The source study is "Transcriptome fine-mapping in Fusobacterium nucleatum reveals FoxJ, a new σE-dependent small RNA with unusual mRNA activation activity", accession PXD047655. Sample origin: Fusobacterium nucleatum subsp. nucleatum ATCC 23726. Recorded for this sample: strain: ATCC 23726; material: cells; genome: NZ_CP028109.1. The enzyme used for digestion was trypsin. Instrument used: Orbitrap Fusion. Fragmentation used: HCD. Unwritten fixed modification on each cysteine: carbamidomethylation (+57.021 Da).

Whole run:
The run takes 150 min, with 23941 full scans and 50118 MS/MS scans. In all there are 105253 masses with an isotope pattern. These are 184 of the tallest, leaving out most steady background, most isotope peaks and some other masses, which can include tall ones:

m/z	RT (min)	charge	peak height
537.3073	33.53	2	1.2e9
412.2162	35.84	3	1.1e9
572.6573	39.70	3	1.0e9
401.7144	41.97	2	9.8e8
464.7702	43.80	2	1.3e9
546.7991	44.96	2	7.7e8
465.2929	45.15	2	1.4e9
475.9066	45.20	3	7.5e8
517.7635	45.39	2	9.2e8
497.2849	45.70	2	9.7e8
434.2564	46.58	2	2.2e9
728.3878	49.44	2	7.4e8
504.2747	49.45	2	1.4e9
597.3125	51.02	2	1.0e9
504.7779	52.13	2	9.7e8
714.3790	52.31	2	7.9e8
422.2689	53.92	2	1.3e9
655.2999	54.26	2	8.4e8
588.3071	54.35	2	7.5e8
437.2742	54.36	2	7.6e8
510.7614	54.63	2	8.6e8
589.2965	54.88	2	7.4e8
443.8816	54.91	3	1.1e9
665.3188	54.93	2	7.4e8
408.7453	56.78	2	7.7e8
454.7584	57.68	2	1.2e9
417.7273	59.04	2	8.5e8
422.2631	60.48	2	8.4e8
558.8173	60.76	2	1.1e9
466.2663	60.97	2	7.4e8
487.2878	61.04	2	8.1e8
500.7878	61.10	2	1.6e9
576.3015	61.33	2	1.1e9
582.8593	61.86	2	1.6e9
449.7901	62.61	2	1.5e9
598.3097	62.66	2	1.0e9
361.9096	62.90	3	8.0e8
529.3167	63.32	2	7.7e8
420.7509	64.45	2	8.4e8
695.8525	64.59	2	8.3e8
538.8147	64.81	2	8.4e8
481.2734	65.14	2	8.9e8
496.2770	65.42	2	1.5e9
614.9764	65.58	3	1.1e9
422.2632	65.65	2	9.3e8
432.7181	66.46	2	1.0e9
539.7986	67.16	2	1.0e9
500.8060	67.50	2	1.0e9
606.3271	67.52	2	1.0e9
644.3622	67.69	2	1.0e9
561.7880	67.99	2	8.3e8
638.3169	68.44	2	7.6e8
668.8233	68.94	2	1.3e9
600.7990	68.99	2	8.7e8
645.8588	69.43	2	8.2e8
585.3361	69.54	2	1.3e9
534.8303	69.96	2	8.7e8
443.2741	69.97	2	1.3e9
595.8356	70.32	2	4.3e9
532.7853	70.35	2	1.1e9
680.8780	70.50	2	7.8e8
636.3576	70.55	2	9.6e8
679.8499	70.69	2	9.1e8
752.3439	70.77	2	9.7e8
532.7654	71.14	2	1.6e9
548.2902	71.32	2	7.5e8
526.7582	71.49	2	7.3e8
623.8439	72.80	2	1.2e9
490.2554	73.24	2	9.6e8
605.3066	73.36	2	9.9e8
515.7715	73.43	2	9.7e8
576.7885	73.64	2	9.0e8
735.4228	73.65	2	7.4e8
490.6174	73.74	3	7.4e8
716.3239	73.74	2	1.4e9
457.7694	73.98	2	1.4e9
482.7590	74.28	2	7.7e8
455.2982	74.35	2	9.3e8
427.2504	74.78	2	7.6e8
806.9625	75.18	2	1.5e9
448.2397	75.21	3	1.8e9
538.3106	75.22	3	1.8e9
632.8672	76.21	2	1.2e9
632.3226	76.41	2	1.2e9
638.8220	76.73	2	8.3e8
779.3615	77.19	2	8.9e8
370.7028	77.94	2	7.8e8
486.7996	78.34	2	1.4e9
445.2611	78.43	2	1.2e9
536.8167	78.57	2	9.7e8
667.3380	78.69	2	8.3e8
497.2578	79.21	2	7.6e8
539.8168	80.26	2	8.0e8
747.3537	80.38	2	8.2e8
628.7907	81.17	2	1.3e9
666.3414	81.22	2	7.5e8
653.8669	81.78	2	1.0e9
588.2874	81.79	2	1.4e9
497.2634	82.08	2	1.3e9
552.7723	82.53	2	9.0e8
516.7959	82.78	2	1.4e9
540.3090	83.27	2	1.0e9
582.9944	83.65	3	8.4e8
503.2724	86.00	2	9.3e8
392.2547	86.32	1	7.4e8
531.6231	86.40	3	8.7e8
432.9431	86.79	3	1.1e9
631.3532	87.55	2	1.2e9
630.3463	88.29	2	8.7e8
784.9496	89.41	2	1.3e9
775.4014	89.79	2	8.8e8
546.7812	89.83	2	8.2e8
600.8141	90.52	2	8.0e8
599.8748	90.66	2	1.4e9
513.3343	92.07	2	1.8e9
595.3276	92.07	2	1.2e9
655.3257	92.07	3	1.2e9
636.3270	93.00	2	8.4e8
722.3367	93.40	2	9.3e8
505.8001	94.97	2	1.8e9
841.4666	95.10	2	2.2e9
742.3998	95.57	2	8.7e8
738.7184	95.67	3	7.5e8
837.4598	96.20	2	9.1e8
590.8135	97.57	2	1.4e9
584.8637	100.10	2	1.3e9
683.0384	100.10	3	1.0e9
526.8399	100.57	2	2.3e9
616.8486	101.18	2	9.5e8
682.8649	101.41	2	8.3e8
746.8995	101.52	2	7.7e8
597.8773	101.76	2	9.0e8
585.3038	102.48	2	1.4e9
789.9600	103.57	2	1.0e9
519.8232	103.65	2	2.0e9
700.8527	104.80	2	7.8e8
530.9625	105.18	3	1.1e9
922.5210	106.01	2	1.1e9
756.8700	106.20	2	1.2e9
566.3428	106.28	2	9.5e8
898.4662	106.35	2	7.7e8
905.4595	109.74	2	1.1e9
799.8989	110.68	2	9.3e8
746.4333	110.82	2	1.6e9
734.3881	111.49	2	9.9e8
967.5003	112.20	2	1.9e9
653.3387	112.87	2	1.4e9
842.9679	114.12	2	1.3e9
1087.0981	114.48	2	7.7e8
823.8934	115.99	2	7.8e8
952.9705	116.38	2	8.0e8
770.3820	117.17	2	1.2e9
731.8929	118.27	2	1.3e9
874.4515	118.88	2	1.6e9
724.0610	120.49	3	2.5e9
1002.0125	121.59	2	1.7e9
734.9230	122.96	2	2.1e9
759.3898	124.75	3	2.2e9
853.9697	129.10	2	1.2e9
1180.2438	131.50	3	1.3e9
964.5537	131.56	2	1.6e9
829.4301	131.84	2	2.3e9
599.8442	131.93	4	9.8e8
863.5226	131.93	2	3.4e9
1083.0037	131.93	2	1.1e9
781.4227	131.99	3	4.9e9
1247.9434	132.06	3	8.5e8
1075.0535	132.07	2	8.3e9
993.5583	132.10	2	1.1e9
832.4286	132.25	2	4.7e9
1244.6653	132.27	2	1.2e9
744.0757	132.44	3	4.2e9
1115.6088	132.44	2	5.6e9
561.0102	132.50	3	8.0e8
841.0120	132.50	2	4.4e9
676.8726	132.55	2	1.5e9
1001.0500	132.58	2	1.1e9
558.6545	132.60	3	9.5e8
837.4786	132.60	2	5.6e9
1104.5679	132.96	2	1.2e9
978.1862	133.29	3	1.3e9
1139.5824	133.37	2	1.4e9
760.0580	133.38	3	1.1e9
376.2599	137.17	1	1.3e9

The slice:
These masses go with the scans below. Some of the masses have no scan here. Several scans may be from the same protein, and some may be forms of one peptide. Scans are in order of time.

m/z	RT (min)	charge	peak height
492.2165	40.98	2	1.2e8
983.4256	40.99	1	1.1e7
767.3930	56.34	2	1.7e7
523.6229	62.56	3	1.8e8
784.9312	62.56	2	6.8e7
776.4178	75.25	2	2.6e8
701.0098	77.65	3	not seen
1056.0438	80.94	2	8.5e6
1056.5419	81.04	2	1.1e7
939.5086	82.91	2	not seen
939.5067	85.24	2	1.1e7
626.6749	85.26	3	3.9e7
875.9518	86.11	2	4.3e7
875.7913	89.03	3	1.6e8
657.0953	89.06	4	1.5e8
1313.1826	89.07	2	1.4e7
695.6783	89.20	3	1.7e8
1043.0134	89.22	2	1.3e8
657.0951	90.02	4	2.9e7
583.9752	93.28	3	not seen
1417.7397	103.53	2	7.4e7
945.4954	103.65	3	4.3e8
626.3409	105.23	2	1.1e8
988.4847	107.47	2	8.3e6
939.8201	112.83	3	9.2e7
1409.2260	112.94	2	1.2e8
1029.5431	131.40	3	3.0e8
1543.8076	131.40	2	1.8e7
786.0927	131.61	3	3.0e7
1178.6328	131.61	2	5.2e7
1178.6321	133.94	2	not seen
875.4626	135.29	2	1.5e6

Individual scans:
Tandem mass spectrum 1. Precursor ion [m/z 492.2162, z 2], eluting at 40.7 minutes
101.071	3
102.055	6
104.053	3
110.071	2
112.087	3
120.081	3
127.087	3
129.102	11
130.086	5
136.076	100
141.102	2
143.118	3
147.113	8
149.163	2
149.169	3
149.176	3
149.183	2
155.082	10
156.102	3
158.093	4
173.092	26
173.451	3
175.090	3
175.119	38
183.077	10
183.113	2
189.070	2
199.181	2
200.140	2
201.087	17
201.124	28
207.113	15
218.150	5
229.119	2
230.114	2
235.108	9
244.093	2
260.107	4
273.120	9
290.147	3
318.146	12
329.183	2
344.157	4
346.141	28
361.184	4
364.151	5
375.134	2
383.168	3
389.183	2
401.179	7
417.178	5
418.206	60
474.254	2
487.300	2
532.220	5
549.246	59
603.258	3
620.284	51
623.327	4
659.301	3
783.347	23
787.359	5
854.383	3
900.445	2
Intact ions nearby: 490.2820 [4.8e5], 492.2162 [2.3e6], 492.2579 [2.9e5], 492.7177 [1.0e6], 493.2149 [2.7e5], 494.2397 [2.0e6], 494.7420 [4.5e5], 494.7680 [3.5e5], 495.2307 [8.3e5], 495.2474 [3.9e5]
Sequence: EAYAMGADR
Certainty: secure
Protein: Electron transfer flavoprotein domain protein (etfB, D5RDU8)
Peak labels:
* 136.08 = immonium Y
* 418.21 = y4
* 549.25 = y5
* 620.28 = y6
* 175.12 = y1
* 346.14 = b3-H2O
* 173.09 = a2
* 783.35 = y7
* 201.09 = b2
* 207.11 = internal-AY-CO
* 183.08 = b2-H2O
* 273.12 = y2-NH3
* 235.11 = internal-AY
* 401.18 = y4-NH3
* 102.06 = a1
* 417.18 = b4-H2O
* 364.15 = b3
* 532.22 = y5-NH3
* 158.09 = y1-NH3
* 361.18 = y3
* 260.11 = internal-AMG
* 344.16 = y3-NH3
* 290.15 = y2
* 104.05 = immonium M
* 383.17 = y7-H2O^2+
* 112.09 = immonium R-NH3
* 854.38 = y8
* 603.26 = y6-NH3
* 375.13 = internal-MGAD
* 244.09 = internal-GAD
* 189.07 = internal-MG

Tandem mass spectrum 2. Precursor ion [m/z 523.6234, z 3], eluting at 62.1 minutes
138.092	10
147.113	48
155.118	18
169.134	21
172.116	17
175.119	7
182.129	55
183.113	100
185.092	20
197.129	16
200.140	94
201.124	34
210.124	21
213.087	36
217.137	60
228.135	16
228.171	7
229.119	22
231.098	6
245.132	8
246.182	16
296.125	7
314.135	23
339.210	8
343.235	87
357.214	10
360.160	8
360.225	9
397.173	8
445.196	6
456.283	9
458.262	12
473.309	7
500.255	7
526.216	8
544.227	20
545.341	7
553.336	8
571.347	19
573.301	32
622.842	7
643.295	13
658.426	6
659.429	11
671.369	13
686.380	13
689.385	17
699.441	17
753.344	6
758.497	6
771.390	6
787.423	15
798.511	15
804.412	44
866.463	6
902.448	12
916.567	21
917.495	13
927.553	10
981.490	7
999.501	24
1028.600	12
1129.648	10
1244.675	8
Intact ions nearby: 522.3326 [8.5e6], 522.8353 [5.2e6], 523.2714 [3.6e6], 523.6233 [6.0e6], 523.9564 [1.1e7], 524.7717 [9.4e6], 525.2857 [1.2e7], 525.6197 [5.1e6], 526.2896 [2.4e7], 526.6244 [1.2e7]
Sequence: QVPDTTEVKIDPVK
Certainty: secure
Protein: Electron transfer flavoprotein domain protein (etfB, D5RDU8)
Peak labels:
* 200.14 = a2
* 343.24 = y3
* 147.11 = y1
* 314.14 = internal-PDT
* 210.12 = b2-H2O
* 544.23 = internal-PDTTE
* 571.35 = y5
* 699.44 = y6
* 246.18 = y2
* 228.14 = b2
* 798.51 = y7
* 671.37 = y12^2+
* 643.30 = internal-PDTTEV
* 458.26 = y4
* 1028.60 = y9
* 1129.65 = y10
* 927.55 = y8
* 357.21 = internal-EVK
* 456.28 = internal-VKID
* 1244.68 = y11
* 553.34 = y5-H2O
* 296.13 = internal-PDT-H2O
* 228.17 = y2-H2O
* 622.84 = y11^2+
* 981.49 = b9-NH3
* 753.34 = b7-H2O

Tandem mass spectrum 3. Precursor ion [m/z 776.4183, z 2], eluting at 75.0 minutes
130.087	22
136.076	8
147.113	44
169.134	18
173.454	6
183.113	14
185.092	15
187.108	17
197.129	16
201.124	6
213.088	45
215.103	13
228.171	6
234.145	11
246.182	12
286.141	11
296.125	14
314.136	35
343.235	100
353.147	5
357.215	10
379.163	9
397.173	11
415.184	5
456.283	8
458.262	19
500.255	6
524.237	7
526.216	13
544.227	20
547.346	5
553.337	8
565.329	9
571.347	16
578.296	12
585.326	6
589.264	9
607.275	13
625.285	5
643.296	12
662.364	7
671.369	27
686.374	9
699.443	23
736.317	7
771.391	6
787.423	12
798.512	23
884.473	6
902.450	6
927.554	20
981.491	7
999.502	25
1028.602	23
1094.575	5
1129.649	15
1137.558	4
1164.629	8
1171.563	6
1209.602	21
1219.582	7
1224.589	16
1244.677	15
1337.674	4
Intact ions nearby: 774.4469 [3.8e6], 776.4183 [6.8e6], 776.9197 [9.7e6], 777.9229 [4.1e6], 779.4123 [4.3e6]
Compared with scan 2, the neutral mass is about 17.03 Da lighter. Shared peaks include scan 2's y5, y6, y7, y8, y9, y10, y11 and y12^2+.
Sequence: (-17.03)-QVPDTTEVKIDPVK
Certainty: secure
Protein: Electron transfer flavoprotein domain protein (etfB, D5RDU8)
Peak labels:
* 343.24 = y3
* 213.09 = internal-PD
* 147.11 = y1
* 314.14 = internal-PDT
* 671.37 = y12^2+
* 1028.60 = y9
* 699.44 = y6
* 798.51 = y7
* 130.09 = y1-NH3
* 1209.60 = b11
* 927.55 = y8
* 544.23 = internal-PDTTE
* 458.26 = y4
* 169.13 = internal-VP-CO
* 571.35 = y5
* 197.13 = internal-VP
* 1129.65 = y10
* 185.09 = internal-PD-CO
* 1244.68 = y11
* 183.11 = a2
* 296.13 = internal-PDT-H2O
* 607.28 = b6-H2O
* 246.18 = y2
* 643.30 = internal-PDTTEV
* 357.22 = internal-EVK
* 565.33 = y10^2+
* 456.28 = internal-VKID
* 553.34 = y5-H2O
* 662.36 = y12-H2O^2+
* 736.32 = b7-H2O
* 524.24 = b5
* 981.49 = b9
* 228.17 = y2-H2O
* 625.29 = b6
* 415.18 = internal-PDTT
* 1094.58 = b10

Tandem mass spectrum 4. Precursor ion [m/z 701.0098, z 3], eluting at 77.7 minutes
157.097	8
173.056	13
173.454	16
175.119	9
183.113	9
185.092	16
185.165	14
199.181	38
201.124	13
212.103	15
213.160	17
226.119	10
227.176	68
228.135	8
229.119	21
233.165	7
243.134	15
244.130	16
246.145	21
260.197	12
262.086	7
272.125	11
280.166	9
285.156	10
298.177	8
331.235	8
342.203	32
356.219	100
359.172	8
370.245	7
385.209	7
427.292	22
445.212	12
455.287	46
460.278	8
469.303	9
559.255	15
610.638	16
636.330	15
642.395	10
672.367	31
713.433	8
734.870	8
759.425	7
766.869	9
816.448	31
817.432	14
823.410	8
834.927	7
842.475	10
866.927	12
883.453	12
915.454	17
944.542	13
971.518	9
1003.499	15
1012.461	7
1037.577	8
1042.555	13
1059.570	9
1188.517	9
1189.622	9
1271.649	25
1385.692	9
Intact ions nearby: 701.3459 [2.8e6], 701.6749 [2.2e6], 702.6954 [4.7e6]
Sequence: DGVPSIM(+15.99)NPDDKGGLEEALK
Certainty: secure
Protein: Electron transfer flavoprotein domain protein (etfB, D5RDU8)
Peak labels:
* 816.45 = y8
* 1271.65 = y12
* 915.45 = y17^2+
* 244.13 = a3
* 610.64 = y17^3+
* 636.33 = y12^2+
* 559.26 = internal-PSIM(+15.99)N
* 944.54 = y9
* 173.06 = b2
* 866.93 = y16^2+
* 883.45 = y17-CH4SO^2+
* 260.20 = y2
* 445.21 = internal-PSIM(+15.99)
* 272.13 = b3
* 1059.57 = y10
* 1385.69 = y13
* 280.17 = internal-PSI-H2O
* 766.87 = y14^2+
* 734.87 = y14-CH4SO^2+
* 460.28 = y4
* 228.14 = internal-GGL
* 298.18 = internal-PSI
* 331.24 = y3
* 823.41 = y15^2+
* 834.93 = y16-CH4SO^2+
* 759.43 = y7

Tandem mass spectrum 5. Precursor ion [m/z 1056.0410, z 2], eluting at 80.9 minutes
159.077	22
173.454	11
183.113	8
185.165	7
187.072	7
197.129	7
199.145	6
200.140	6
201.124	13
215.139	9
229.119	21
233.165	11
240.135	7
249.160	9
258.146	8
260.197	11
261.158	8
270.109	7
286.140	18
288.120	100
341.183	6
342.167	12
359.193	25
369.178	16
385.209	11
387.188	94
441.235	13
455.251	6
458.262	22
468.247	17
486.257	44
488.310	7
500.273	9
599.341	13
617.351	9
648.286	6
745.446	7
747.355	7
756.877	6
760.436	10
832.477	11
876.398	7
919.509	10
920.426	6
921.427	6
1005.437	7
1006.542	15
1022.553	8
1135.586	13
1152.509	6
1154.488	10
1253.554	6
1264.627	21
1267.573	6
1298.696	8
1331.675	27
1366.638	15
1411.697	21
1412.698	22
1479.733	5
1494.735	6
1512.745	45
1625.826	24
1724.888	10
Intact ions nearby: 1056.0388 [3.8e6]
Sequence: TGEVVITFEESSSKEEVIK
Certainty: secure
Protein: Methyltransferase domain protein (HMPREF0397_0624, D5RBN9)
Peak labels:
* 288.12 = b3
* 387.19 = b4
* 1512.75 = y13
* 486.26 = b5
* 359.19 = a4
* 1625.83 = y14
* 1412.70 = y12 13C
* 159.08 = b2
* 458.26 = a5
* 1411.70 = y12
* 1264.63 = y11
* 229.12 = internal-EV
* 286.14 = internal-GEV
* 468.25 = b5-H2O
* 369.18 = b4-H2O
* 1366.64 = b13
* 1006.54 = y9
* 1135.59 = y10
* 201.12 = internal-EV-CO
* 599.34 = b6
* 832.48 = y7
* 260.20 = y2
* 385.21 = internal-GEVV
* 919.51 = y8
* 1724.89 = y15
* 617.35 = y5
* 215.14 = internal-IT
* 258.15 = internal-KE
* 240.14 = internal-KE-H2O
* 488.31 = y4
* 745.45 = y6
* 270.11 = b3-H2O
* 197.13 = internal-IT-H2O
* 187.07 = internal-GE
* 756.88 = y13^2+
* 199.15 = internal-VV
* 1494.74 = b14

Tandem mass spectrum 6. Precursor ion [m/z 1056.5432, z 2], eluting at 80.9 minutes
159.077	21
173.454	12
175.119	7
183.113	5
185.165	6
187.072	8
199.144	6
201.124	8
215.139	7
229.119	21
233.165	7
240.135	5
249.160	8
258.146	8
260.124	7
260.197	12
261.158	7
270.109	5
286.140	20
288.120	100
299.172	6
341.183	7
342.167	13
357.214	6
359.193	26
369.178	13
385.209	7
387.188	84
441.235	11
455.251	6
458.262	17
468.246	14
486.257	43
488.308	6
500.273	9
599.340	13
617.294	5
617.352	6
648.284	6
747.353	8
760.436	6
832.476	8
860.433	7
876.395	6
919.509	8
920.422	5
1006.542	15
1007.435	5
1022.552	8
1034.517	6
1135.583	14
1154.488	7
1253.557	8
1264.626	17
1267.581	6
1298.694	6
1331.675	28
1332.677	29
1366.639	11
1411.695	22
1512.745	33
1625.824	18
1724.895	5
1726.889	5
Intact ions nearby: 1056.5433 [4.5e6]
Sequence: TGEVVITFEESSSKEEVIK via the M+1 peak
Certainty: secure
Protein: Methyltransferase domain protein (HMPREF0397_0624, D5RBN9)
Peak labels:
* 288.12 = b3
* 387.19 = b4
* 486.26 = b5
* 1512.75 = y13
* 359.19 = a4
* 1411.70 = y12
* 159.08 = b2
* 229.12 = internal-EV
* 286.14 = internal-GEV
* 1625.82 = y14
* 458.26 = a5
* 1264.63 = y11
* 1006.54 = y9
* 1135.58 = y10
* 468.25 = b5-H2O
* 369.18 = b4-H2O
* 599.34 = b6
* 260.20 = y2
* 1366.64 = b13
* 187.07 = internal-GE
* 201.12 = internal-EV-CO
* 258.15 = internal-KE
* 919.51 = y8
* 832.48 = y7
* 260.12 = a3
* 385.21 = internal-GEVV
* 215.14 = internal-IT
* 617.35 = y5
* 488.31 = y4
* 199.14 = internal-VV
* 270.11 = b3-H2O
* 1724.90 = y15
* 240.14 = internal-KE-H2O

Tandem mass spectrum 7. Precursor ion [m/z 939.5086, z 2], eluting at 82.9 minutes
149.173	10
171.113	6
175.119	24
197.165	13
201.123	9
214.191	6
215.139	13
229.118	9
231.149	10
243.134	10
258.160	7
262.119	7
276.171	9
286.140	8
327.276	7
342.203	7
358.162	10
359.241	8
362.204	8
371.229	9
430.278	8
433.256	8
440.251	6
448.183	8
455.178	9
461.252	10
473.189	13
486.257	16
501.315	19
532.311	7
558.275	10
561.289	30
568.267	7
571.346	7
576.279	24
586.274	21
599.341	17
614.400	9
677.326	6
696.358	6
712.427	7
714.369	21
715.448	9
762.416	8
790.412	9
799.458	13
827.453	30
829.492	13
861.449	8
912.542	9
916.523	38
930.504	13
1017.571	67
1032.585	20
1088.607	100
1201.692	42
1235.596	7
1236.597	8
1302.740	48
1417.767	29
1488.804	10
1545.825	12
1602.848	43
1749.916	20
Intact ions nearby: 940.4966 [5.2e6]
Sequence: KFGGADTLATSNTIAAAIR
Certainty: secure
Protein: Electron transfer flavoprotein domain protein (etfB, D5RDU8)
Peak labels:
* 1088.61 = y11
* 1017.57 = y10
* 1302.74 = y13
* 1602.85 = y17
* 1201.69 = y12
* 916.52 = y9
* 1417.77 = y14
* 175.12 = y1
* 576.28 = b6
* 1749.92 = y18
* 501.32 = y5
* 829.49 = y8
* 930.50 = p-H2O^2+
* 215.14 = internal-TL
* 1545.83 = y16
* 1488.80 = y15
* 461.25 = b5
* 276.17 = b2
* 614.40 = y6
* 715.45 = y7
* 790.41 = b8
* 861.45 = b9
* 359.24 = y3
* 430.28 = y4
* 433.26 = a5
* 762.42 = a8
* 262.12 = internal-FGG
* 258.16 = b2-H2O
* 677.33 = b7

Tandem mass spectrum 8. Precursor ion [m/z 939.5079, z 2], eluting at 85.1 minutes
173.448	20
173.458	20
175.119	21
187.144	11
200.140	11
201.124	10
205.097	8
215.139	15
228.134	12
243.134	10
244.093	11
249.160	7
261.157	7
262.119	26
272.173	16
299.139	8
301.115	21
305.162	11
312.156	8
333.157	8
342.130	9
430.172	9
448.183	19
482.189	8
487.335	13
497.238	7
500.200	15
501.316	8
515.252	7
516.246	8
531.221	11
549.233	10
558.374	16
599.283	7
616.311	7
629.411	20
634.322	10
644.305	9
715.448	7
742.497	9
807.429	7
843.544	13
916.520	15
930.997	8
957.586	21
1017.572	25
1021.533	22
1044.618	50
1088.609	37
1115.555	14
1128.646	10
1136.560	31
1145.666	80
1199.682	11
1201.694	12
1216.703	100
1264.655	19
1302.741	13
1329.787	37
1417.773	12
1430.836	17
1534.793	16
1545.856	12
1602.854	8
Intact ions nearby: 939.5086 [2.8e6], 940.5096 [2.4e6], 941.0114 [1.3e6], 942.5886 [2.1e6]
Sequence: FGGADTLATSNTIAAAIRK
Certainty: secure
Protein: Electron transfer flavoprotein domain protein (etfB, D5RDU8)
Peak labels:
* 1216.70 = y12
* 1145.67 = y11
* 1044.62 = y10
* 1329.79 = y13
* 262.12 = b3
* 301.12 = internal-GGAD
* 957.59 = y9
* 629.41 = y6
* 448.18 = b5
* 1430.84 = y14
* 558.37 = y5
* 215.14 = internal-TL
* 843.54 = y8
* 487.34 = y4
* 1545.86 = y15
* 1199.68 = y12-NH3
* 305.16 = a4
* 244.09 = internal-GAD
* 531.22 = b6-H2O
* 187.14 = internal-TL-CO
* 549.23 = b6
* 1128.65 = y11-NH3
* 644.31 = b7-H2O
* 430.17 = b5-H2O
* 742.50 = y7
* 333.16 = b4
* 205.10 = b2
* 931.00 = p-NH3^2+

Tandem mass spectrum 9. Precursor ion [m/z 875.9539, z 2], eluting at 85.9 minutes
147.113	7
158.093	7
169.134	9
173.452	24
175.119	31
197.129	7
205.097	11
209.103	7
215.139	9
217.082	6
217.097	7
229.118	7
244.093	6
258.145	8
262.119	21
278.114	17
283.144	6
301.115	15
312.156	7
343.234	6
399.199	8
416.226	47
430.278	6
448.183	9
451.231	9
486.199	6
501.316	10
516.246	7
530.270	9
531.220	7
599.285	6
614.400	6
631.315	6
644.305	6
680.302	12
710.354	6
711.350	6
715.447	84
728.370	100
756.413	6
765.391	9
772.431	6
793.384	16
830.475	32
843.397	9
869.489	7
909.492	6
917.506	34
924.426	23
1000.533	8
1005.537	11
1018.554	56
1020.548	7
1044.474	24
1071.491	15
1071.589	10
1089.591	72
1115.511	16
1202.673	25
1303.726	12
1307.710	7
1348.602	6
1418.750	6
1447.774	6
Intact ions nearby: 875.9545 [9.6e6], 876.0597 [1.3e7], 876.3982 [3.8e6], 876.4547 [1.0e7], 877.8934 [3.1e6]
Compared with scan 8, this peptide measures about 127.11 Da lighter. Recurring here: that scan's b2, b3 and b5. Moved by the same mass: scan 8's y9 to 830.48 (y8 here), y10 to 917.51 (y9 here), y11 to 1018.55 (y10 here), y12 to 1089.59 (y11 here), y13 to 1202.67 (y12 here).
Sequence: FGGADTLATSN(+0.98)TIAAAIR
Certainty: secure
Protein: Electron transfer flavoprotein domain protein (etfB, D5RDU8)
Peak labels:
* 715.45 = y7
* 1089.59 = y11
* 1018.55 = y10
* 917.51 = y9
* 830.48 = y8
* 175.12 = y1
* 1202.67 = y12
* 262.12 = b3
* 301.12 = internal-GGAD
* 1303.73 = y13
* 205.10 = b2
* 1071.59 = y11-H2O
* 501.32 = y5
* 448.18 = b5
* 215.14 = internal-TL
* 765.39 = y16-NH3^2+
* 531.22 = b6-H2O
* 197.13 = internal-TL-H2O
* 158.09 = y1-NH3
* 1418.75 = y14
* 614.40 = y6
* 644.31 = b7-H2O
* 217.08 = internal-DT
* 430.28 = y4
* 244.09 = internal-GAD

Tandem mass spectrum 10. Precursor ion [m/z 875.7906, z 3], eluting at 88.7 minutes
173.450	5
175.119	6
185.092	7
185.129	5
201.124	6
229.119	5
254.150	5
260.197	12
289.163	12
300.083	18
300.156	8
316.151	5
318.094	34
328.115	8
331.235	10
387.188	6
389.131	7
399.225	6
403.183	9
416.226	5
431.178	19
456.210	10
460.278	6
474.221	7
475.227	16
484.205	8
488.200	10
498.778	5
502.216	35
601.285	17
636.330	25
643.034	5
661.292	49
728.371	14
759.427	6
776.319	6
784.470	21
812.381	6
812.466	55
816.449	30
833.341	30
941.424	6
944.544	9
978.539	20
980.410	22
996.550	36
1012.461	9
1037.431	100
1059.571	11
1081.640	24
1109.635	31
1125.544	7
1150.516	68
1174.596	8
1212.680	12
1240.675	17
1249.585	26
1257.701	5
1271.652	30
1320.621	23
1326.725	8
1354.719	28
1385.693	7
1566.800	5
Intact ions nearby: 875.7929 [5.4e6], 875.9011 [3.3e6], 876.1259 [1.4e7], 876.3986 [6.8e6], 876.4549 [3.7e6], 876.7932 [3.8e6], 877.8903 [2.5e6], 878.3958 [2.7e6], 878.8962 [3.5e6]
Relative to scan 4, this peptide measures about 524.34 Da heavier. Shared peaks include that scan's y4, y7, y8, y9, y10, y12, y12^2+ and y13.
Sequence: GTIIRDGVPSIMNPDDKGGLEEALK
Certainty: secure
Protein: Electron transfer flavoprotein domain protein (etfB, D5RDU8)
Peak labels:
* 812.47 = b8
* 996.55 = b10
* 1109.64 = b11
* 1271.65 = y12
* 816.45 = y8
* 1354.72 = b13
* 636.33 = y12^2+
* 1081.64 = a11
* 784.47 = a8
* 978.54 = b10-H2O
* 1240.68 = b12
* 1212.68 = a12
* 260.20 = y2
* 1059.57 = y10
* 331.24 = y3
* 456.21 = internal-PDDK
* 944.54 = y9
* 1326.73 = a13
* 300.16 = internal-GLE
* 328.12 = internal-PDD
* 1174.60 = y11
* 1385.69 = y13
* 759.43 = y7
* 460.28 = y4
* 498.78 = b10^2+
* 254.15 = b3-H2O
* 1566.80 = b15
Likely also present: DSDIAVLGFGDGEGENR/2 at m/z 875.90, with y1 175.12, y2 289.16, b3 318.09, b4 431.18, y4 475.23, b5 502.22, b6 601.29, y6 661.29, y7 776.32, y8 833.34, y9 980.41, y10 1037.43, y11 1150.52, y12 1249.59, y13 1320.62

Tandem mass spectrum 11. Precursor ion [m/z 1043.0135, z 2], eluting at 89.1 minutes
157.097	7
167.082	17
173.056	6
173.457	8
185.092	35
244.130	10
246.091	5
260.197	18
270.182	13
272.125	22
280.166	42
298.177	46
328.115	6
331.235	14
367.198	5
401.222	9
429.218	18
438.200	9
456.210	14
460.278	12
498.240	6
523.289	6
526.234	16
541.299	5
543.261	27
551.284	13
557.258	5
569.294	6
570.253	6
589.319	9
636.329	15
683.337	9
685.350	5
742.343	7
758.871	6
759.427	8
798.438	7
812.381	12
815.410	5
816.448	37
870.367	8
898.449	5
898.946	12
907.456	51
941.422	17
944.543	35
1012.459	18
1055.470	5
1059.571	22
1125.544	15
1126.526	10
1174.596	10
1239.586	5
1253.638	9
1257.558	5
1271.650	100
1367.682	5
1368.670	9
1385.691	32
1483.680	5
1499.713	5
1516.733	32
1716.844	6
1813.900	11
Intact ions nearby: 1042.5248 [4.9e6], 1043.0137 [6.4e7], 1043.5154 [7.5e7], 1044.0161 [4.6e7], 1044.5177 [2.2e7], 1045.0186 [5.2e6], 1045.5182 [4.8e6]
Against scan 4, the neutral mass is about 16.00 Da lighter. Recurring here: scan 4's y4, y7, y8, y9, y10, y12, y12^2+ and y13. Shifted by that mass, divided by the ion's charge: that scan's y14^2+ to 758.87, y15^2+ to 815.41, y17^2+ to 907.46.
Sequence: DGVPSIMNPDDKGGLEEALK
Certainty: secure
Protein: Electron transfer flavoprotein domain protein (etfB, D5RDU8)
Peak labels:
* 1271.65 = y12
* 907.46 = y17^2+
* 298.18 = internal-PSI
* 280.17 = internal-PSI-H2O
* 816.45 = y8
* 944.54 = y9
* 185.09 = internal-PS
* 1385.69 = y13
* 1516.73 = y14
* 543.26 = internal-PSIMN
* 272.13 = b3
* 1059.57 = y10
* 260.20 = y2
* 429.22 = internal-PSIM
* 167.08 = internal-PS-H2O
* 636.33 = y12^2+
* 456.21 = b5
* 331.24 = y3
* 551.28 = b6-H2O
* 898.95 = y17-NH3^2+
* 460.28 = y4
* 1813.90 = y17
* 1174.60 = y11
* 244.13 = a3
* 1368.67 = y13-NH3
* 1253.64 = y12-H2O
* 438.20 = b5-H2O
* 589.32 = y5
* 759.43 = y7
* 798.44 = y8-H2O
* 157.10 = internal-GV
* 173.06 = b2
* 758.87 = y14^2+
* 570.25 = internal-PDDKGG
* 1716.84 = y16
* 328.12 = internal-PDD
* 569.29 = b6
* 246.09 = internal-MN
* 1499.71 = y14-NH3
* 898.45 = y17-H2O^2+
* 541.30 = a6
* 1367.68 = y13-H2O
* 815.41 = y15^2+

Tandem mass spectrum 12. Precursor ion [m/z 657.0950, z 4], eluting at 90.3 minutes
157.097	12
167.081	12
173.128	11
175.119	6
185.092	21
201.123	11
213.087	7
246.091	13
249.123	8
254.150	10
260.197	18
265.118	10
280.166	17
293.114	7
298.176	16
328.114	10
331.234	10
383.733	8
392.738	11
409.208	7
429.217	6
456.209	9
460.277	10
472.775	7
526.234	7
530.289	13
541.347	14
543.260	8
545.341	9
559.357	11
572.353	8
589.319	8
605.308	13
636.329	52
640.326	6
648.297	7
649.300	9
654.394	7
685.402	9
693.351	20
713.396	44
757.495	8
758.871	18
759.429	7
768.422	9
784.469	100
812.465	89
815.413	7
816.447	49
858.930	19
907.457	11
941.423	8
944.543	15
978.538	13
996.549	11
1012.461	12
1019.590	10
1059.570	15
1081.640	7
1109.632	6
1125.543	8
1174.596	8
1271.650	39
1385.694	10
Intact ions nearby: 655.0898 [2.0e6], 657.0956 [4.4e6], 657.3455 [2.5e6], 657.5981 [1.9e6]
Same neutral mass as scan 10, in a different charge state, but 2 min later. The peaks in common include scan 10's y7, y8, y9, y10, y11, y12, y12^2+ and y13.
Sequence: GTIIRDGVPSIMNPDDKGGLEEALK
Certainty: secure
Protein: Electron transfer flavoprotein domain protein (etfB, D5RDU8)
Peak labels:
* 784.47 = a8
* 812.47 = b8
* 636.33 = y12^2+
* 816.45 = y8
* 713.40 = b7
* 1271.65 = y12
* 185.09 = internal-PS
* 693.35 = y13^2+
* 858.93 = y16^2+
* 758.87 = y14^2+
* 260.20 = y2
* 280.17 = internal-PSI-H2O
* 298.18 = internal-PSI
* 944.54 = y9
* 1059.57 = y10
* 541.35 = b5
* 246.09 = internal-MN
* 978.54 = b10-H2O
* 530.29 = y10^2+
* 605.31 = y17^3+
* 157.10 = internal-GV
* 167.08 = internal-PS-H2O
* 907.46 = y17^2+
* 996.55 = b10
* 173.13 = internal-SI-CO
* 201.12 = internal-SI
* 1385.69 = y13
* 331.23 = y3
* 460.28 = y4
* 254.15 = b3-H2O
* 328.11 = internal-PDD
* 456.21 = internal-PDDK
* 685.40 = a7
* 543.26 = internal-PSIMN
* 589.32 = y5
* 1174.60 = y11
* 815.41 = y15^2+
* 213.09 = internal-PD
* 472.78 = y9^2+
* 1081.64 = a11
* 759.43 = y7
* 429.22 = internal-PSIM
* 1109.63 = b11

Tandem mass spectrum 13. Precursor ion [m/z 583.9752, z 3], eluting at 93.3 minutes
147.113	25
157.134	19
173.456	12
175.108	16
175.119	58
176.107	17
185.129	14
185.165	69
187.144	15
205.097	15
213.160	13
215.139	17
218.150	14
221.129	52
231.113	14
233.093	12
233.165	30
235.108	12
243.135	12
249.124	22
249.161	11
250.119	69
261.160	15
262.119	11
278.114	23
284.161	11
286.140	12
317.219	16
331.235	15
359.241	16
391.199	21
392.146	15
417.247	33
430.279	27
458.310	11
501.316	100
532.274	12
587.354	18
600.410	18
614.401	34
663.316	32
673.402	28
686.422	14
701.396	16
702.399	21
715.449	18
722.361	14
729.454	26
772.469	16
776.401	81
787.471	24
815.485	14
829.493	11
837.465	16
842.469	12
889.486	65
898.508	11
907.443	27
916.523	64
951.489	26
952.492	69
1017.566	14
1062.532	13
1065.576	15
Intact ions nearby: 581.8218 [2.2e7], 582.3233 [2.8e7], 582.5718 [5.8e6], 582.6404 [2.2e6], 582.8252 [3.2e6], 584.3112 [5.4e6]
Compared with scan 9, this peptide measures about 0.99 Da lighter. Shared peaks include that scan's b2, b3, y1, y4, y5, y6 and y7. Shifted by that mass: scan 9's y8 to 829.49, y9 to 916.52, y10 to 1017.57.
Sequence: FGGADTLATSNTIAAAIR
Certainty: secure
Protein: Electron transfer flavoprotein domain protein (etfB, D5RDU8)
Peak labels:
* 501.32 = y5
* 916.52 = y9
* 175.12 = y1
* 614.40 = y6
* 430.28 = y4
* 715.45 = y7
* 359.24 = y3
* 205.10 = b2
* 1017.57 = y10
* 898.51 = y9-H2O
* 262.12 = b3
* 829.49 = y8

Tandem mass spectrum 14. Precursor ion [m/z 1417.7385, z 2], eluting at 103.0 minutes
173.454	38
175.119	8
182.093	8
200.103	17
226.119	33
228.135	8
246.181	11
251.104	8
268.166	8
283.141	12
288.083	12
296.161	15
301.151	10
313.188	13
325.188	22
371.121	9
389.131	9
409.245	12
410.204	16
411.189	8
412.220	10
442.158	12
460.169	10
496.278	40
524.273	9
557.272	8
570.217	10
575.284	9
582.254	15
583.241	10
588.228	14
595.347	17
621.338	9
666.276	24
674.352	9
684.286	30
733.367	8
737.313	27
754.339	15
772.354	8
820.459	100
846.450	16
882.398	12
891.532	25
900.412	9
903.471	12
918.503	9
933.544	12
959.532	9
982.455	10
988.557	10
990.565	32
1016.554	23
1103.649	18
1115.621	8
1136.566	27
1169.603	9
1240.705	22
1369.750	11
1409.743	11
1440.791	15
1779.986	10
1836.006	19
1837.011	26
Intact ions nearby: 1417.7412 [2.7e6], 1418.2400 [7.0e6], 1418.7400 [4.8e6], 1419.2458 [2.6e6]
Sequence: QAIDGDTAQVGPQIAEHLGLPQVSYVK
Certainty: secure
Protein: Electron transfer flavoprotein domain protein (etfB, D5RDU8)
Peak labels:
* 820.46 = y7
* 496.28 = y4
* 226.12 = internal-PQ
* 990.57 = y9
* 684.29 = b7-NH3
* 1837.01 = y17 13C
* 1240.71 = y11
* 325.19 = internal-PQV
* 1836.01 = y17
* 1103.65 = y10
* 595.35 = y5
* 200.10 = b2
* 410.20 = b4-H2O
* 296.16 = b3-NH3
* 582.25 = b6-H2O
* 754.34 = b8-H2O
* 1440.79 = y13
* 313.19 = b3
* 409.25 = y3
* 283.14 = internal-GPQ
* 882.40 = b9-H2O
* 288.08 = internal-DGD
* 933.54 = y8
* 246.18 = y2
* 1369.75 = y12
* 301.15 = internal-TAQ
* 583.24 = b6-NH3
* 412.22 = internal-PQVS
* 982.46 = b10-NH3
* 389.13 = internal-DGDT
* 575.28 = internal-PQVSY
* 674.35 = internal-PQVSYV
* 900.41 = b9
* 918.50 = y17^2+
* 959.53 = y18-NH3^2+
* 228.14 = internal-QV
* 182.09 = b2-H2O
* 772.35 = b8
* 251.10 = internal-SY
* 411.19 = b4-NH3
* 268.17 = internal-GLP

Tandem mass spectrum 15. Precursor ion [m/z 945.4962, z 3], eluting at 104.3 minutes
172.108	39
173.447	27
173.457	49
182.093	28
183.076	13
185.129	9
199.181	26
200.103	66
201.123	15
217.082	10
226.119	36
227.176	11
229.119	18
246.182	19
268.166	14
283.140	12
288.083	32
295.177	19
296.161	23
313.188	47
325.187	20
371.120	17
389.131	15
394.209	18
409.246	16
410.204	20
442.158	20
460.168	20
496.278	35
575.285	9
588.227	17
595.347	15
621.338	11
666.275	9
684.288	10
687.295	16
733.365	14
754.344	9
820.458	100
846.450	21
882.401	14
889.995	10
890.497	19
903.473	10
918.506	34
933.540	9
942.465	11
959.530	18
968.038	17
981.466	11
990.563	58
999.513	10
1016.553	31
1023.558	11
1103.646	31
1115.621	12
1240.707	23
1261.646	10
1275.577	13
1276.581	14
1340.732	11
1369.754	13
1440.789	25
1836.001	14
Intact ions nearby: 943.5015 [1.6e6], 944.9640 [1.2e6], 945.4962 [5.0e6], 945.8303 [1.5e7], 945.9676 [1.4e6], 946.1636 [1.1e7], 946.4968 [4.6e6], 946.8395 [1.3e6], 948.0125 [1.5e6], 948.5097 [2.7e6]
The same neutral mass as scan 14, in a different charge state. The peaks in common include that scan's y8, y9, y10, y11, y12, y13, y17 and y17^2+.
Sequence: QAIDGDTAQVGPQIAEHLGLPQVSYVK
Certainty: secure
Protein: Electron transfer flavoprotein domain protein (etfB, D5RDU8)
Peak labels:
* 820.46 = y7
* 200.10 = b2
* 990.56 = y9
* 313.19 = b3
* 172.11 = a2
* 226.12 = internal-PQ
* 496.28 = y4
* 918.51 = y17^2+
* 288.08 = internal-DGD
* 1103.65 = y10
* 182.09 = b2-H2O
* 1440.79 = y13
* 296.16 = b3-NH3
* 1240.71 = y11
* 410.20 = b4-H2O
* 325.19 = internal-PQV
* 246.18 = y2
* 295.18 = b3-H2O
* 890.50 = y16^2+ 13C
* 959.53 = y18-NH3^2+
* 229.12 = internal-ID
* 968.04 = y18^2+
* 409.25 = y3
* 389.13 = internal-DGDT
* 595.35 = y5
* 201.12 = internal-ID-CO
* 882.40 = b9-H2O
* 268.17 = internal-GLP
* 1836.00 = y17
* 1369.75 = y12
* 183.08 = b2-NH3
* 283.14 = internal-GPQ
* 1023.56 = y19-NH3^2+
* 942.47 = b19-H2O^2+
* 981.47 = b10-H2O
* 684.29 = b7-NH3
* 890.00 = y16^2+
* 217.08 = internal-DT
* 1261.65 = y24^2+
* 575.29 = internal-PQVSY
* 185.13 = internal-AI
* 933.54 = y8
* 754.34 = b8-H2O

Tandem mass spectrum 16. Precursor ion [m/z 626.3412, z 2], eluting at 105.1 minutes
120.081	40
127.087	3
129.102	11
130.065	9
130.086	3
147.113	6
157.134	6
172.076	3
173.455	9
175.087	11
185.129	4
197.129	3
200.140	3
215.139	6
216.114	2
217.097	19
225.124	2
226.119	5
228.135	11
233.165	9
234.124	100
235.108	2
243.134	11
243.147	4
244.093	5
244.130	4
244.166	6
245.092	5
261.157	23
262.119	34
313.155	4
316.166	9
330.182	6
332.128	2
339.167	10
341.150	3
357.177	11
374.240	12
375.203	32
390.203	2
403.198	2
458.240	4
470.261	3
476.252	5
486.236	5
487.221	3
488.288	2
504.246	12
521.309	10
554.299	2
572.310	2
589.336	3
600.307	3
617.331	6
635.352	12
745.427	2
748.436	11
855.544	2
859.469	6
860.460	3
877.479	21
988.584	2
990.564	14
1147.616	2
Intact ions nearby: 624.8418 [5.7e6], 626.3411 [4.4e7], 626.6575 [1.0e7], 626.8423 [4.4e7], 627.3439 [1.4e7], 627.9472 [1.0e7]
Sequence: NFIEINFLNK
Certainty: secure
Protein: Methyltransferase domain protein (HMPREF0397_0624, D5RBN9)
Peak labels:
* 234.12 = a2
* 120.08 = immonium F
* 262.12 = b2
* 375.20 = b3
* 261.16 = y2
* 877.48 = y7
* 990.56 = y8
* 504.25 = b4
* 374.24 = y3
* 635.35 = y5
* 129.10 = y1-H2O
* 243.13 = internal-IE
* 357.18 = internal-EIN
* 228.14 = internal-IN
* 748.44 = y6
* 521.31 = y4
* 339.17 = internal-EIN-H2O
* 617.33 = b5
* 147.11 = y1
* 859.47 = y7-H2O
* 215.14 = internal-IE-CO
* 486.24 = b4-H2O
* 476.25 = a4
* 245.09 = b2-NH3
* 244.13 = y2-NH3
* 243.15 = y2-H2O
* 600.31 = b5-NH3
* 860.46 = y7-NH3
* 589.34 = a5
* 200.14 = internal-IN-CO
* 470.26 = internal-IEIN
* 130.09 = y1-NH3
* 487.22 = b4-NH3
* 225.12 = internal-IE-H2O
* 390.20 = internal-FIE
* 488.29 = internal-INFL

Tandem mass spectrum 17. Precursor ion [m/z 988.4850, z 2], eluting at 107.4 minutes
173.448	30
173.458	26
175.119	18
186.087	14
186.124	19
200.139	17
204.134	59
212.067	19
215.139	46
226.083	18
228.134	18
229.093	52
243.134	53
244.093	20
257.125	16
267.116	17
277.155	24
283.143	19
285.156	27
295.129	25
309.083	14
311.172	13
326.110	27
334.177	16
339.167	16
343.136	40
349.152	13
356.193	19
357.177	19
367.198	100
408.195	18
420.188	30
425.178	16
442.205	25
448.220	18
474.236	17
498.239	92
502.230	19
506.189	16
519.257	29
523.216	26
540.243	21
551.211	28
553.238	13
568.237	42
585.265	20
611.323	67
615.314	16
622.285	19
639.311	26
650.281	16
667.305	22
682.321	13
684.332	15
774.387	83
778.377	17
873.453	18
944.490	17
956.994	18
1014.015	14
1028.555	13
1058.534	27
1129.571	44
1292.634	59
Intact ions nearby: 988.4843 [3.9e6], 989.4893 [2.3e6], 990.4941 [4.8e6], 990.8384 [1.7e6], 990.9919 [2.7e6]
Sequence: LENNNVYANAVYLMYGK
Certainty: secure
Protein: Methyltransferase domain protein (HMPREF0397_0624, D5RBN9)
Peak labels:
* 367.20 = y3
* 498.24 = y4
* 774.39 = y6
* 611.32 = y5
* 204.13 = y2
* 1292.63 = y11
* 243.13 = b2
* 229.09 = internal-NN
* 215.14 = a2
* 1129.57 = y10
* 568.24 = b5-NH3
* 343.14 = internal-NNN
* 420.19 = internal-YANA
* 285.16 = internal-NAV
* 1058.53 = y9
* 442.21 = internal-NNNV
* 277.16 = internal-YL
* 667.31 = b6-NH3
* 244.09 = internal-EN
* 585.27 = b5
* 357.18 = b3
* 186.12 = y2-H2O
* 356.19 = internal-ANAV
* 226.08 = internal-EN-H2O
* 448.22 = internal-NVYA
* 408.20 = internal-YLM
* 873.45 = y7
* 944.49 = y8
* 257.13 = internal-ANA
* 334.18 = internal-VYA
* 339.17 = b3-H2O
* 684.33 = b6
* 186.09 = internal-AN
* 349.15 = internal-YAN

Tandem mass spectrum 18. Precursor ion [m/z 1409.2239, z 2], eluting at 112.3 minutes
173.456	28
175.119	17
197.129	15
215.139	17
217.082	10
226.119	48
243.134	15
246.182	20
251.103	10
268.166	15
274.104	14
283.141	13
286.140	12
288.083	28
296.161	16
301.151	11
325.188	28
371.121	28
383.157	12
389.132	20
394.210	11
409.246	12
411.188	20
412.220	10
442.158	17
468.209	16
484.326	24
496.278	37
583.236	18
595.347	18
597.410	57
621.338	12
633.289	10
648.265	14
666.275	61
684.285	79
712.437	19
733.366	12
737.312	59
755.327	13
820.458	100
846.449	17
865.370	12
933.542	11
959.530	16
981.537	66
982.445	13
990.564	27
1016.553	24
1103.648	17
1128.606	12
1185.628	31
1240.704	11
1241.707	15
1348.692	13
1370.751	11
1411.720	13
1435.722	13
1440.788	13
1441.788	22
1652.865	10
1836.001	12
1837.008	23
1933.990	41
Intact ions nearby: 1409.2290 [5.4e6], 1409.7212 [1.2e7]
Relative to scan 14, this peptide measures about 17.03 Da lighter. The peaks in common include that scan's y5, y7, y8, y9, y10, y11, y13 and y17. Shifted by that mass: scan 14's b3 to 296.16, b8 to 755.33.
Sequence: (-17.03)-QAIDGDTAQVGPQIAEHLGLPQVSYVK
Certainty: secure
Protein: Electron transfer flavoprotein domain protein (etfB, D5RDU8)
Peak labels:
* 820.46 = y7
* 684.29 = b7
* 666.28 = b7-H2O
* 737.31 = b8-H2O
* 226.12 = internal-PQ
* 496.28 = y4
* 288.08 = internal-DGD
* 325.19 = internal-PQV
* 990.56 = y9
* 1837.01 = y17 13C
* 1441.79 = y13 13C
* 411.19 = b4
* 246.18 = y2
* 389.13 = internal-DGDT
* 583.24 = b6
* 595.35 = y5
* 1103.65 = y10
* 468.21 = b5
* 296.16 = b3
* 959.53 = y18-NH3^2+
* 1241.71 = y11 13C
* 268.17 = a3
* 274.10 = internal-GDT
* 283.14 = internal-GPQ
* 755.33 = b8
* 982.45 = b10
* 1440.79 = y13
* 1836.00 = y17
* 409.25 = y3
* 865.37 = b9-H2O
* 286.14 = internal-IDG
* 1240.70 = y11
* 301.15 = internal-TAQ
* 933.54 = y8
* 412.22 = internal-PQVS
* 217.08 = internal-DT
* 251.10 = internal-SY

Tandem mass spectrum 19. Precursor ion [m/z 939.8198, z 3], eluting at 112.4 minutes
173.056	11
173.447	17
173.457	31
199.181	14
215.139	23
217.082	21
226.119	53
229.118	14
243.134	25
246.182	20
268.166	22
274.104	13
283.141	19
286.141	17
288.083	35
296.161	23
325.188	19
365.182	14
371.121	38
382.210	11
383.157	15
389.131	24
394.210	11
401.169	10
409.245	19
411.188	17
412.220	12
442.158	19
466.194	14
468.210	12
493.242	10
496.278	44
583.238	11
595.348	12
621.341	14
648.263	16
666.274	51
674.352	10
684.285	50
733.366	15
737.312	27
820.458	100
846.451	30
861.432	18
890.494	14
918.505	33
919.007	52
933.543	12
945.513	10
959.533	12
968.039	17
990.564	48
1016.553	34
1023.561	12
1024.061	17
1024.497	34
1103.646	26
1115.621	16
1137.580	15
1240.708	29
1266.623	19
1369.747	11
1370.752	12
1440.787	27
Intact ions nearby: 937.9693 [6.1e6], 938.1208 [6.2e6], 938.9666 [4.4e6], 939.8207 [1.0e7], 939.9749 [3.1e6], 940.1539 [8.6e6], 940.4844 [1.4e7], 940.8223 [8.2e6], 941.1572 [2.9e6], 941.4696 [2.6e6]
The same neutral mass as scan 18, at another charge and at about the same time. The peaks in common include scan 18's y4, y5, y7, y8, y9, y10, y11 and y13.
Sequence: (-17.03)-QAIDGDTAQVGPQIAEHLGLPQVSYVK
Certainty: secure
Protein: Electron transfer flavoprotein domain protein (etfB, D5RDU8)
Peak labels:
* 820.46 = y7
* 226.12 = internal-PQ
* 919.01 = y17^2+ 13C
* 666.27 = b7-H2O
* 684.29 = b7
* 990.56 = y9
* 496.28 = y4
* 288.08 = internal-DGD
* 918.51 = y17^2+
* 1240.71 = y11
* 1440.79 = y13
* 737.31 = b8-H2O
* 1103.65 = y10
* 389.13 = internal-DGDT
* 296.16 = b3
* 268.17 = a3
* 217.08 = internal-DT
* 246.18 = y2
* 283.14 = internal-GPQ
* 409.25 = y3
* 325.19 = internal-PQV
* 411.19 = b4
* 1024.06 = y19-NH3^2+ 13C
* 286.14 = internal-IDG
* 968.04 = y18^2+
* 229.12 = internal-ID
* 274.10 = internal-GDT
* 595.35 = y5
* 1023.56 = y19-NH3^2+
* 959.53 = y18-NH3^2+
* 468.21 = b5
* 1370.75 = y12 13C
* 412.22 = internal-PQVS
* 933.54 = y8
* 1369.75 = y12
* 382.21 = internal-QVGP
* 583.24 = b6
* 173.06 = internal-DG
* 674.35 = internal-PQVSYV
* 401.17 = internal-IDGD

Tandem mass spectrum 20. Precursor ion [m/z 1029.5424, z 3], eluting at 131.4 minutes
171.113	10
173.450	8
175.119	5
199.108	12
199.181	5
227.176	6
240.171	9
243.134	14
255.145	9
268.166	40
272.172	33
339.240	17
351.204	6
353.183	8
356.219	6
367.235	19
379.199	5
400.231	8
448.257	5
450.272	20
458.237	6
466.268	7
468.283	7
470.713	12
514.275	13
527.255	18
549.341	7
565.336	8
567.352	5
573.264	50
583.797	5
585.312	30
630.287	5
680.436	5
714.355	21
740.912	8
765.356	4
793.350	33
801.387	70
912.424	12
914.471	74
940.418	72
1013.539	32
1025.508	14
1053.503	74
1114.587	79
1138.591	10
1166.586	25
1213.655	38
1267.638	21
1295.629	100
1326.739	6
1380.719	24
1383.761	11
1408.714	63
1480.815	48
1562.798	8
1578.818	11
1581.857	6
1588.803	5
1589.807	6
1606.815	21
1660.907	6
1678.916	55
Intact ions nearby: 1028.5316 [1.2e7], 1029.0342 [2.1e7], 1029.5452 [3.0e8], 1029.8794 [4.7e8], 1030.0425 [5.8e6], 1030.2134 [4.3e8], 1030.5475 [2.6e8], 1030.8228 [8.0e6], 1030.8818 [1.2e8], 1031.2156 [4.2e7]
Sequence: RATEDGYFLLELPTPGLVTVLSEANQPR
Certainty: secure
Protein: Electron transfer flavoprotein domain protein (etfB, D5RDU8)
Peak labels:
* 1295.63 = b11
* 1114.59 = y10
* 914.47 = y8
* 1053.50 = b9
* 940.42 = b8
* 801.39 = y7
* 1408.71 = b12
* 1678.92 = y16
* 573.26 = b5
* 1480.82 = y14
* 268.17 = internal-PGL
* 1213.66 = y11
* 793.35 = b7
* 272.17 = y2
* 1013.54 = y9
* 585.31 = y5
* 1166.59 = b10
* 1380.72 = a12
* 1606.82 = b14
* 1267.64 = a11
* 714.36 = y6
* 367.24 = internal-PGLV
* 527.26 = b9^2+
* 243.13 = internal-LE
* 1025.51 = a9
* 514.28 = y4
* 199.11 = internal-PT
* 470.71 = b8^2+
* 912.42 = a8
* 1383.76 = y13
* 1578.82 = a14
* 171.11 = internal-GL
* 1138.59 = a10
* 255.15 = y2-NH3
* 400.23 = y3
* 565.34 = internal-PTPGLV
* 740.91 = y14^2+
* 353.18 = internal-PTPG
* 468.28 = internal-PGLVT
* 466.27 = internal-PTPGL
* 227.18 = internal-LL
* 356.22 = internal-LLE
* 458.24 = b4
* 1660.91 = y16-H2O
* 1326.74 = y12
* 1589.81 = b14-H2O 13C
* 1581.86 = y15
* 583.80 = b10^2+
* 630.29 = b6
* 175.12 = y1
* 1588.80 = b14-H2O
* 199.18 = internal-LL-CO
* 567.35 = internal-PGLVTV
* 765.36 = a7

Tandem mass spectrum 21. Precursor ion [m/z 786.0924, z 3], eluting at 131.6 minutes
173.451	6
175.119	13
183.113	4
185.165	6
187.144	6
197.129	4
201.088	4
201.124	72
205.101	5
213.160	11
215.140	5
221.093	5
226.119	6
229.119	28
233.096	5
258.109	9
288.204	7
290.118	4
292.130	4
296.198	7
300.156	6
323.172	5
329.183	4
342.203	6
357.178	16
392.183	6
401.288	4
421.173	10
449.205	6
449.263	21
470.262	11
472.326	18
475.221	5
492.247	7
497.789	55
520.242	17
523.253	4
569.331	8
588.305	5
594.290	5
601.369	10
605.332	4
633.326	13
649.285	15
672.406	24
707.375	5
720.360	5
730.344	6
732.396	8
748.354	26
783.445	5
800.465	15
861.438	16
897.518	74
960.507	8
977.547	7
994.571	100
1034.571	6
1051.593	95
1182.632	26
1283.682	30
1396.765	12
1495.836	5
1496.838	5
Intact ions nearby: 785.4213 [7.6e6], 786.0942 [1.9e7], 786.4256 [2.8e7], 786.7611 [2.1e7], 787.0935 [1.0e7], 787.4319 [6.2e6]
Sequence: DLYGAEVIVITMGPPQAEAILR
Certainty: secure
Protein: Electron transfer flavoprotein domain protein (etfB, D5RDU8)
Peak labels:
* 994.57 = y9
* 1051.59 = y10
* 897.52 = y8
* 201.12 = a2
* 497.79 = y9^2+
* 1283.68 = y12
* 229.12 = b2
* 748.35 = b7
* 1182.63 = y11
* 672.41 = y6
* 449.26 = y8^2+
* 472.33 = y4
* 520.24 = b5
* 357.18 = internal-GAEV
* 861.44 = b8
* 649.29 = b6
* 800.47 = y7
* 175.12 = y1
* 1396.77 = y13
* 213.16 = internal-VI
* 421.17 = internal-YGAE
* 601.37 = y5
* 258.11 = internal-GAE
* 960.51 = b9
* 492.25 = a5
* 288.20 = y2
* 977.55 = y9-NH3
* 226.12 = internal-PQ
* 342.20 = internal-EVI
* 185.17 = internal-VI-CO
* 730.34 = b7-H2O
* 449.21 = b4
* 187.14 = internal-IT-CO
* 1034.57 = y10-NH3
* 300.16 = internal-AEV
* 392.18 = b3
* 1495.84 = y14
* 1496.84 = y14 13C
* 205.10 = internal-TM-CO
* 233.10 = internal-TM
* 221.09 = internal-YG
* 323.17 = internal-PPQ
* 215.14 = internal-IT
* 594.29 = internal-PPQAEA
* 783.45 = y7-NH3
* 720.36 = a7
* 197.13 = internal-IT-H2O
* 292.13 = internal-YGA
* 290.12 = internal-TMG
* 401.29 = y3
* 523.25 = internal-PPQAE
* 201.09 = internal-AE

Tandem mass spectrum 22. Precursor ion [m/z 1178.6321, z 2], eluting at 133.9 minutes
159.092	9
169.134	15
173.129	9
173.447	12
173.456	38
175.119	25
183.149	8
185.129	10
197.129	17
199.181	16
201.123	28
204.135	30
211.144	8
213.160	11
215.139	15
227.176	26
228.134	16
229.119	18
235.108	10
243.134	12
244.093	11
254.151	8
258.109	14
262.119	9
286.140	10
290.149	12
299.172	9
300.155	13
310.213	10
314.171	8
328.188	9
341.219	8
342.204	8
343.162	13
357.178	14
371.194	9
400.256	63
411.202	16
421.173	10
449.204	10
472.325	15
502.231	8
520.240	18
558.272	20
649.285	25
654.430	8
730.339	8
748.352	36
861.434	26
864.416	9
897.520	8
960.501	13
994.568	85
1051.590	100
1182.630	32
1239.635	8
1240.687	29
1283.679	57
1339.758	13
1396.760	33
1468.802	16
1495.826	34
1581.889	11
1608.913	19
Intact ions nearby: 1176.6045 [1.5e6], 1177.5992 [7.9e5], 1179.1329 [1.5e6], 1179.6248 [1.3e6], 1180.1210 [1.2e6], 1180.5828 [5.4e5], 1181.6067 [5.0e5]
The same neutral mass as scan 21, in a different charge state, but 2 min later. Recurring here: scan 21's y4, y8, y9, y10, y11, y12, y13 and y14.
Sequence: DLYGAEVIVITMGPPQAEAILR
Certainty: secure
Protein: Electron transfer flavoprotein domain protein (etfB, D5RDU8)
Peak labels:
* 1051.59 = y10
* 994.57 = y9
* 1283.68 = y12
* 748.35 = b7
* 1495.83 = y14
* 1396.76 = y13
* 1182.63 = y11
* 201.12 = a2
* 861.43 = b8
* 227.18 = internal-IL
* 649.29 = b6
* 175.12 = y1
* 1608.91 = y15
* 520.24 = b5
* 229.12 = b2
* 197.13 = internal-IT-H2O
* 199.18 = internal-IL-CO
* 215.14 = internal-IT
* 472.33 = y4
* 357.18 = internal-GAEV
* 258.11 = internal-GAE
* 300.16 = internal-AEV
* 960.50 = b9
* 213.16 = internal-VI
* 185.13 = internal-AI
* 421.17 = internal-YGAE
* 449.20 = b4
* 897.52 = y8
* 502.23 = b5-H2O
* 342.20 = internal-EVI
* 730.34 = b7-H2O
* 314.17 = internal-EAI

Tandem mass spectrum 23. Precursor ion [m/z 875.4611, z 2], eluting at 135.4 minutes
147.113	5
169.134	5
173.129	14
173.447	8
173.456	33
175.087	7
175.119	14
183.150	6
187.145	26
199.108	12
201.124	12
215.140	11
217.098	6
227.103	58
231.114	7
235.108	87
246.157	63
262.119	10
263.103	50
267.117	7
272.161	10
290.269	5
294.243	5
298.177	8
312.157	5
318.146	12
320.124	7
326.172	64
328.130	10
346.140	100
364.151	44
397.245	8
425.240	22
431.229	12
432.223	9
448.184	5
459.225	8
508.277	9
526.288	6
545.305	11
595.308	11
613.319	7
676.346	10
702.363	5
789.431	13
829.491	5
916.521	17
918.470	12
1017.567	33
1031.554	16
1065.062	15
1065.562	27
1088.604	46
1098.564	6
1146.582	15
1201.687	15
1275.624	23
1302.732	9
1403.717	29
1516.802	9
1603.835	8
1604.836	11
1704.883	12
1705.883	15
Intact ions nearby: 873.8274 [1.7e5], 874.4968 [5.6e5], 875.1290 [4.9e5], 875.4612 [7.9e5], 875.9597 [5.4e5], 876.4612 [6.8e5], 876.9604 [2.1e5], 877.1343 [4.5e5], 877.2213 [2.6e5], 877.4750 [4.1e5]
The same neutral mass as scan 13, at another charge, but 42 min later. Recurring here: that scan's b3, y1, y8, y9 and y10.
Sequence: FGGADTLATSNTIAAAIR
Certainty: probable
Protein: Electron transfer flavoprotein domain protein (etfB, D5RDU8)
Peak labels:
* 1088.60 = y11
* 1017.57 = y10
* 916.52 = y9
* 1201.69 = y12
* 175.12 = y1
* 262.12 = b3
* 1302.73 = y13
* 829.49 = y8
* 448.18 = b5

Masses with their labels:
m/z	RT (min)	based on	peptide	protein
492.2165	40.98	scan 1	EAYAMGADR	etfB
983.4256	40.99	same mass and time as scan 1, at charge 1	EAYAMGADR	etfB
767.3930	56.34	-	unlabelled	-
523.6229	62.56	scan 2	QVPDTTEVKIDPVK	etfB
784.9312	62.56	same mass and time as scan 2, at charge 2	QVPDTTEVKIDPVK	etfB
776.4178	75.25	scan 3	(-17.03)-QVPDTTEVKIDPVK	etfB
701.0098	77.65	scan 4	DGVPSIM(+15.99)NPDDKGGLEEALK	etfB
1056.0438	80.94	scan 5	TGEVVITFEESSSKEEVIK	Methyltransferase domain protein (D5RBN9)
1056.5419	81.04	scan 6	TGEVVITFEESSSKEEVIK via the M+1 peak	Methyltransferase domain protein (D5RBN9)
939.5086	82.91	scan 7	KFGGADTLATSNTIAAAIR	etfB
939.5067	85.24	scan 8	FGGADTLATSNTIAAAIRK	etfB
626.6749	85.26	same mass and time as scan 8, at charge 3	FGGADTLATSNTIAAAIRK	etfB
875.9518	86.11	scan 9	FGGADTLATSN(+0.98)TIAAAIR	etfB
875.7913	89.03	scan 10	GTIIRDGVPSIMNPDDKGGLEEALK	etfB
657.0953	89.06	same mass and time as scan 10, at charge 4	GTIIRDGVPSIMNPDDKGGLEEALK	etfB
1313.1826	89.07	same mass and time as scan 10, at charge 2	GTIIRDGVPSIMNPDDKGGLEEALK	etfB
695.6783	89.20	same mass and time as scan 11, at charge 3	DGVPSIMNPDDKGGLEEALK	etfB
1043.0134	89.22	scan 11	DGVPSIMNPDDKGGLEEALK	etfB
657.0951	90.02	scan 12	GTIIRDGVPSIMNPDDKGGLEEALK	etfB
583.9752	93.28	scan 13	FGGADTLATSNTIAAAIR	etfB
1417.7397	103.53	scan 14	QAIDGDTAQVGPQIAEHLGLPQVSYVK	etfB
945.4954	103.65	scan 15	QAIDGDTAQVGPQIAEHLGLPQVSYVK	etfB
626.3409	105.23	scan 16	NFIEINFLNK	Methyltransferase domain protein (D5RBN9)
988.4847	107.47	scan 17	LENNNVYANAVYLMYGK	Methyltransferase domain protein (D5RBN9)
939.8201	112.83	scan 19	(-17.03)-QAIDGDTAQVGPQIAEHLGLPQVSYVK	etfB
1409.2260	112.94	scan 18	(-17.03)-QAIDGDTAQVGPQIAEHLGLPQVSYVK	etfB
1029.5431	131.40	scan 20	RATEDGYFLLELPTPGLVTVLSEANQPR	etfB
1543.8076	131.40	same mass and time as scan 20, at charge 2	RATEDGYFLLELPTPGLVTVLSEANQPR	etfB
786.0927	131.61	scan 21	DLYGAEVIVITMGPPQAEAILR	etfB
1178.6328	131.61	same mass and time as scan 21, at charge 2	DLYGAEVIVITMGPPQAEAILR	etfB
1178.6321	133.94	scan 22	DLYGAEVIVITMGPPQAEAILR	etfB
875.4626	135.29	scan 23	FGGADTLATSNTIAAAIR	etfB

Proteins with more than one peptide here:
- Scans 1, 2, 3, 4, 7, 8, 9, 10, 11, 12, 13, 14, 15, 18, 19, 20, 21, 22 and 23: 10 peptides of Electron transfer flavoprotein domain protein (etfB, D5RDU8). These scans cover residues 9-47, 50-80, 88-107, 119-145 and 160-187 of its 262 residues.
- Scans 5, 6, 16 and 17: 3 peptides of Methyltransferase domain protein (HMPREF0397_0624, D5RBN9). These scans cover residues 384-400, 482-500 and 508-517 of its 517 residues.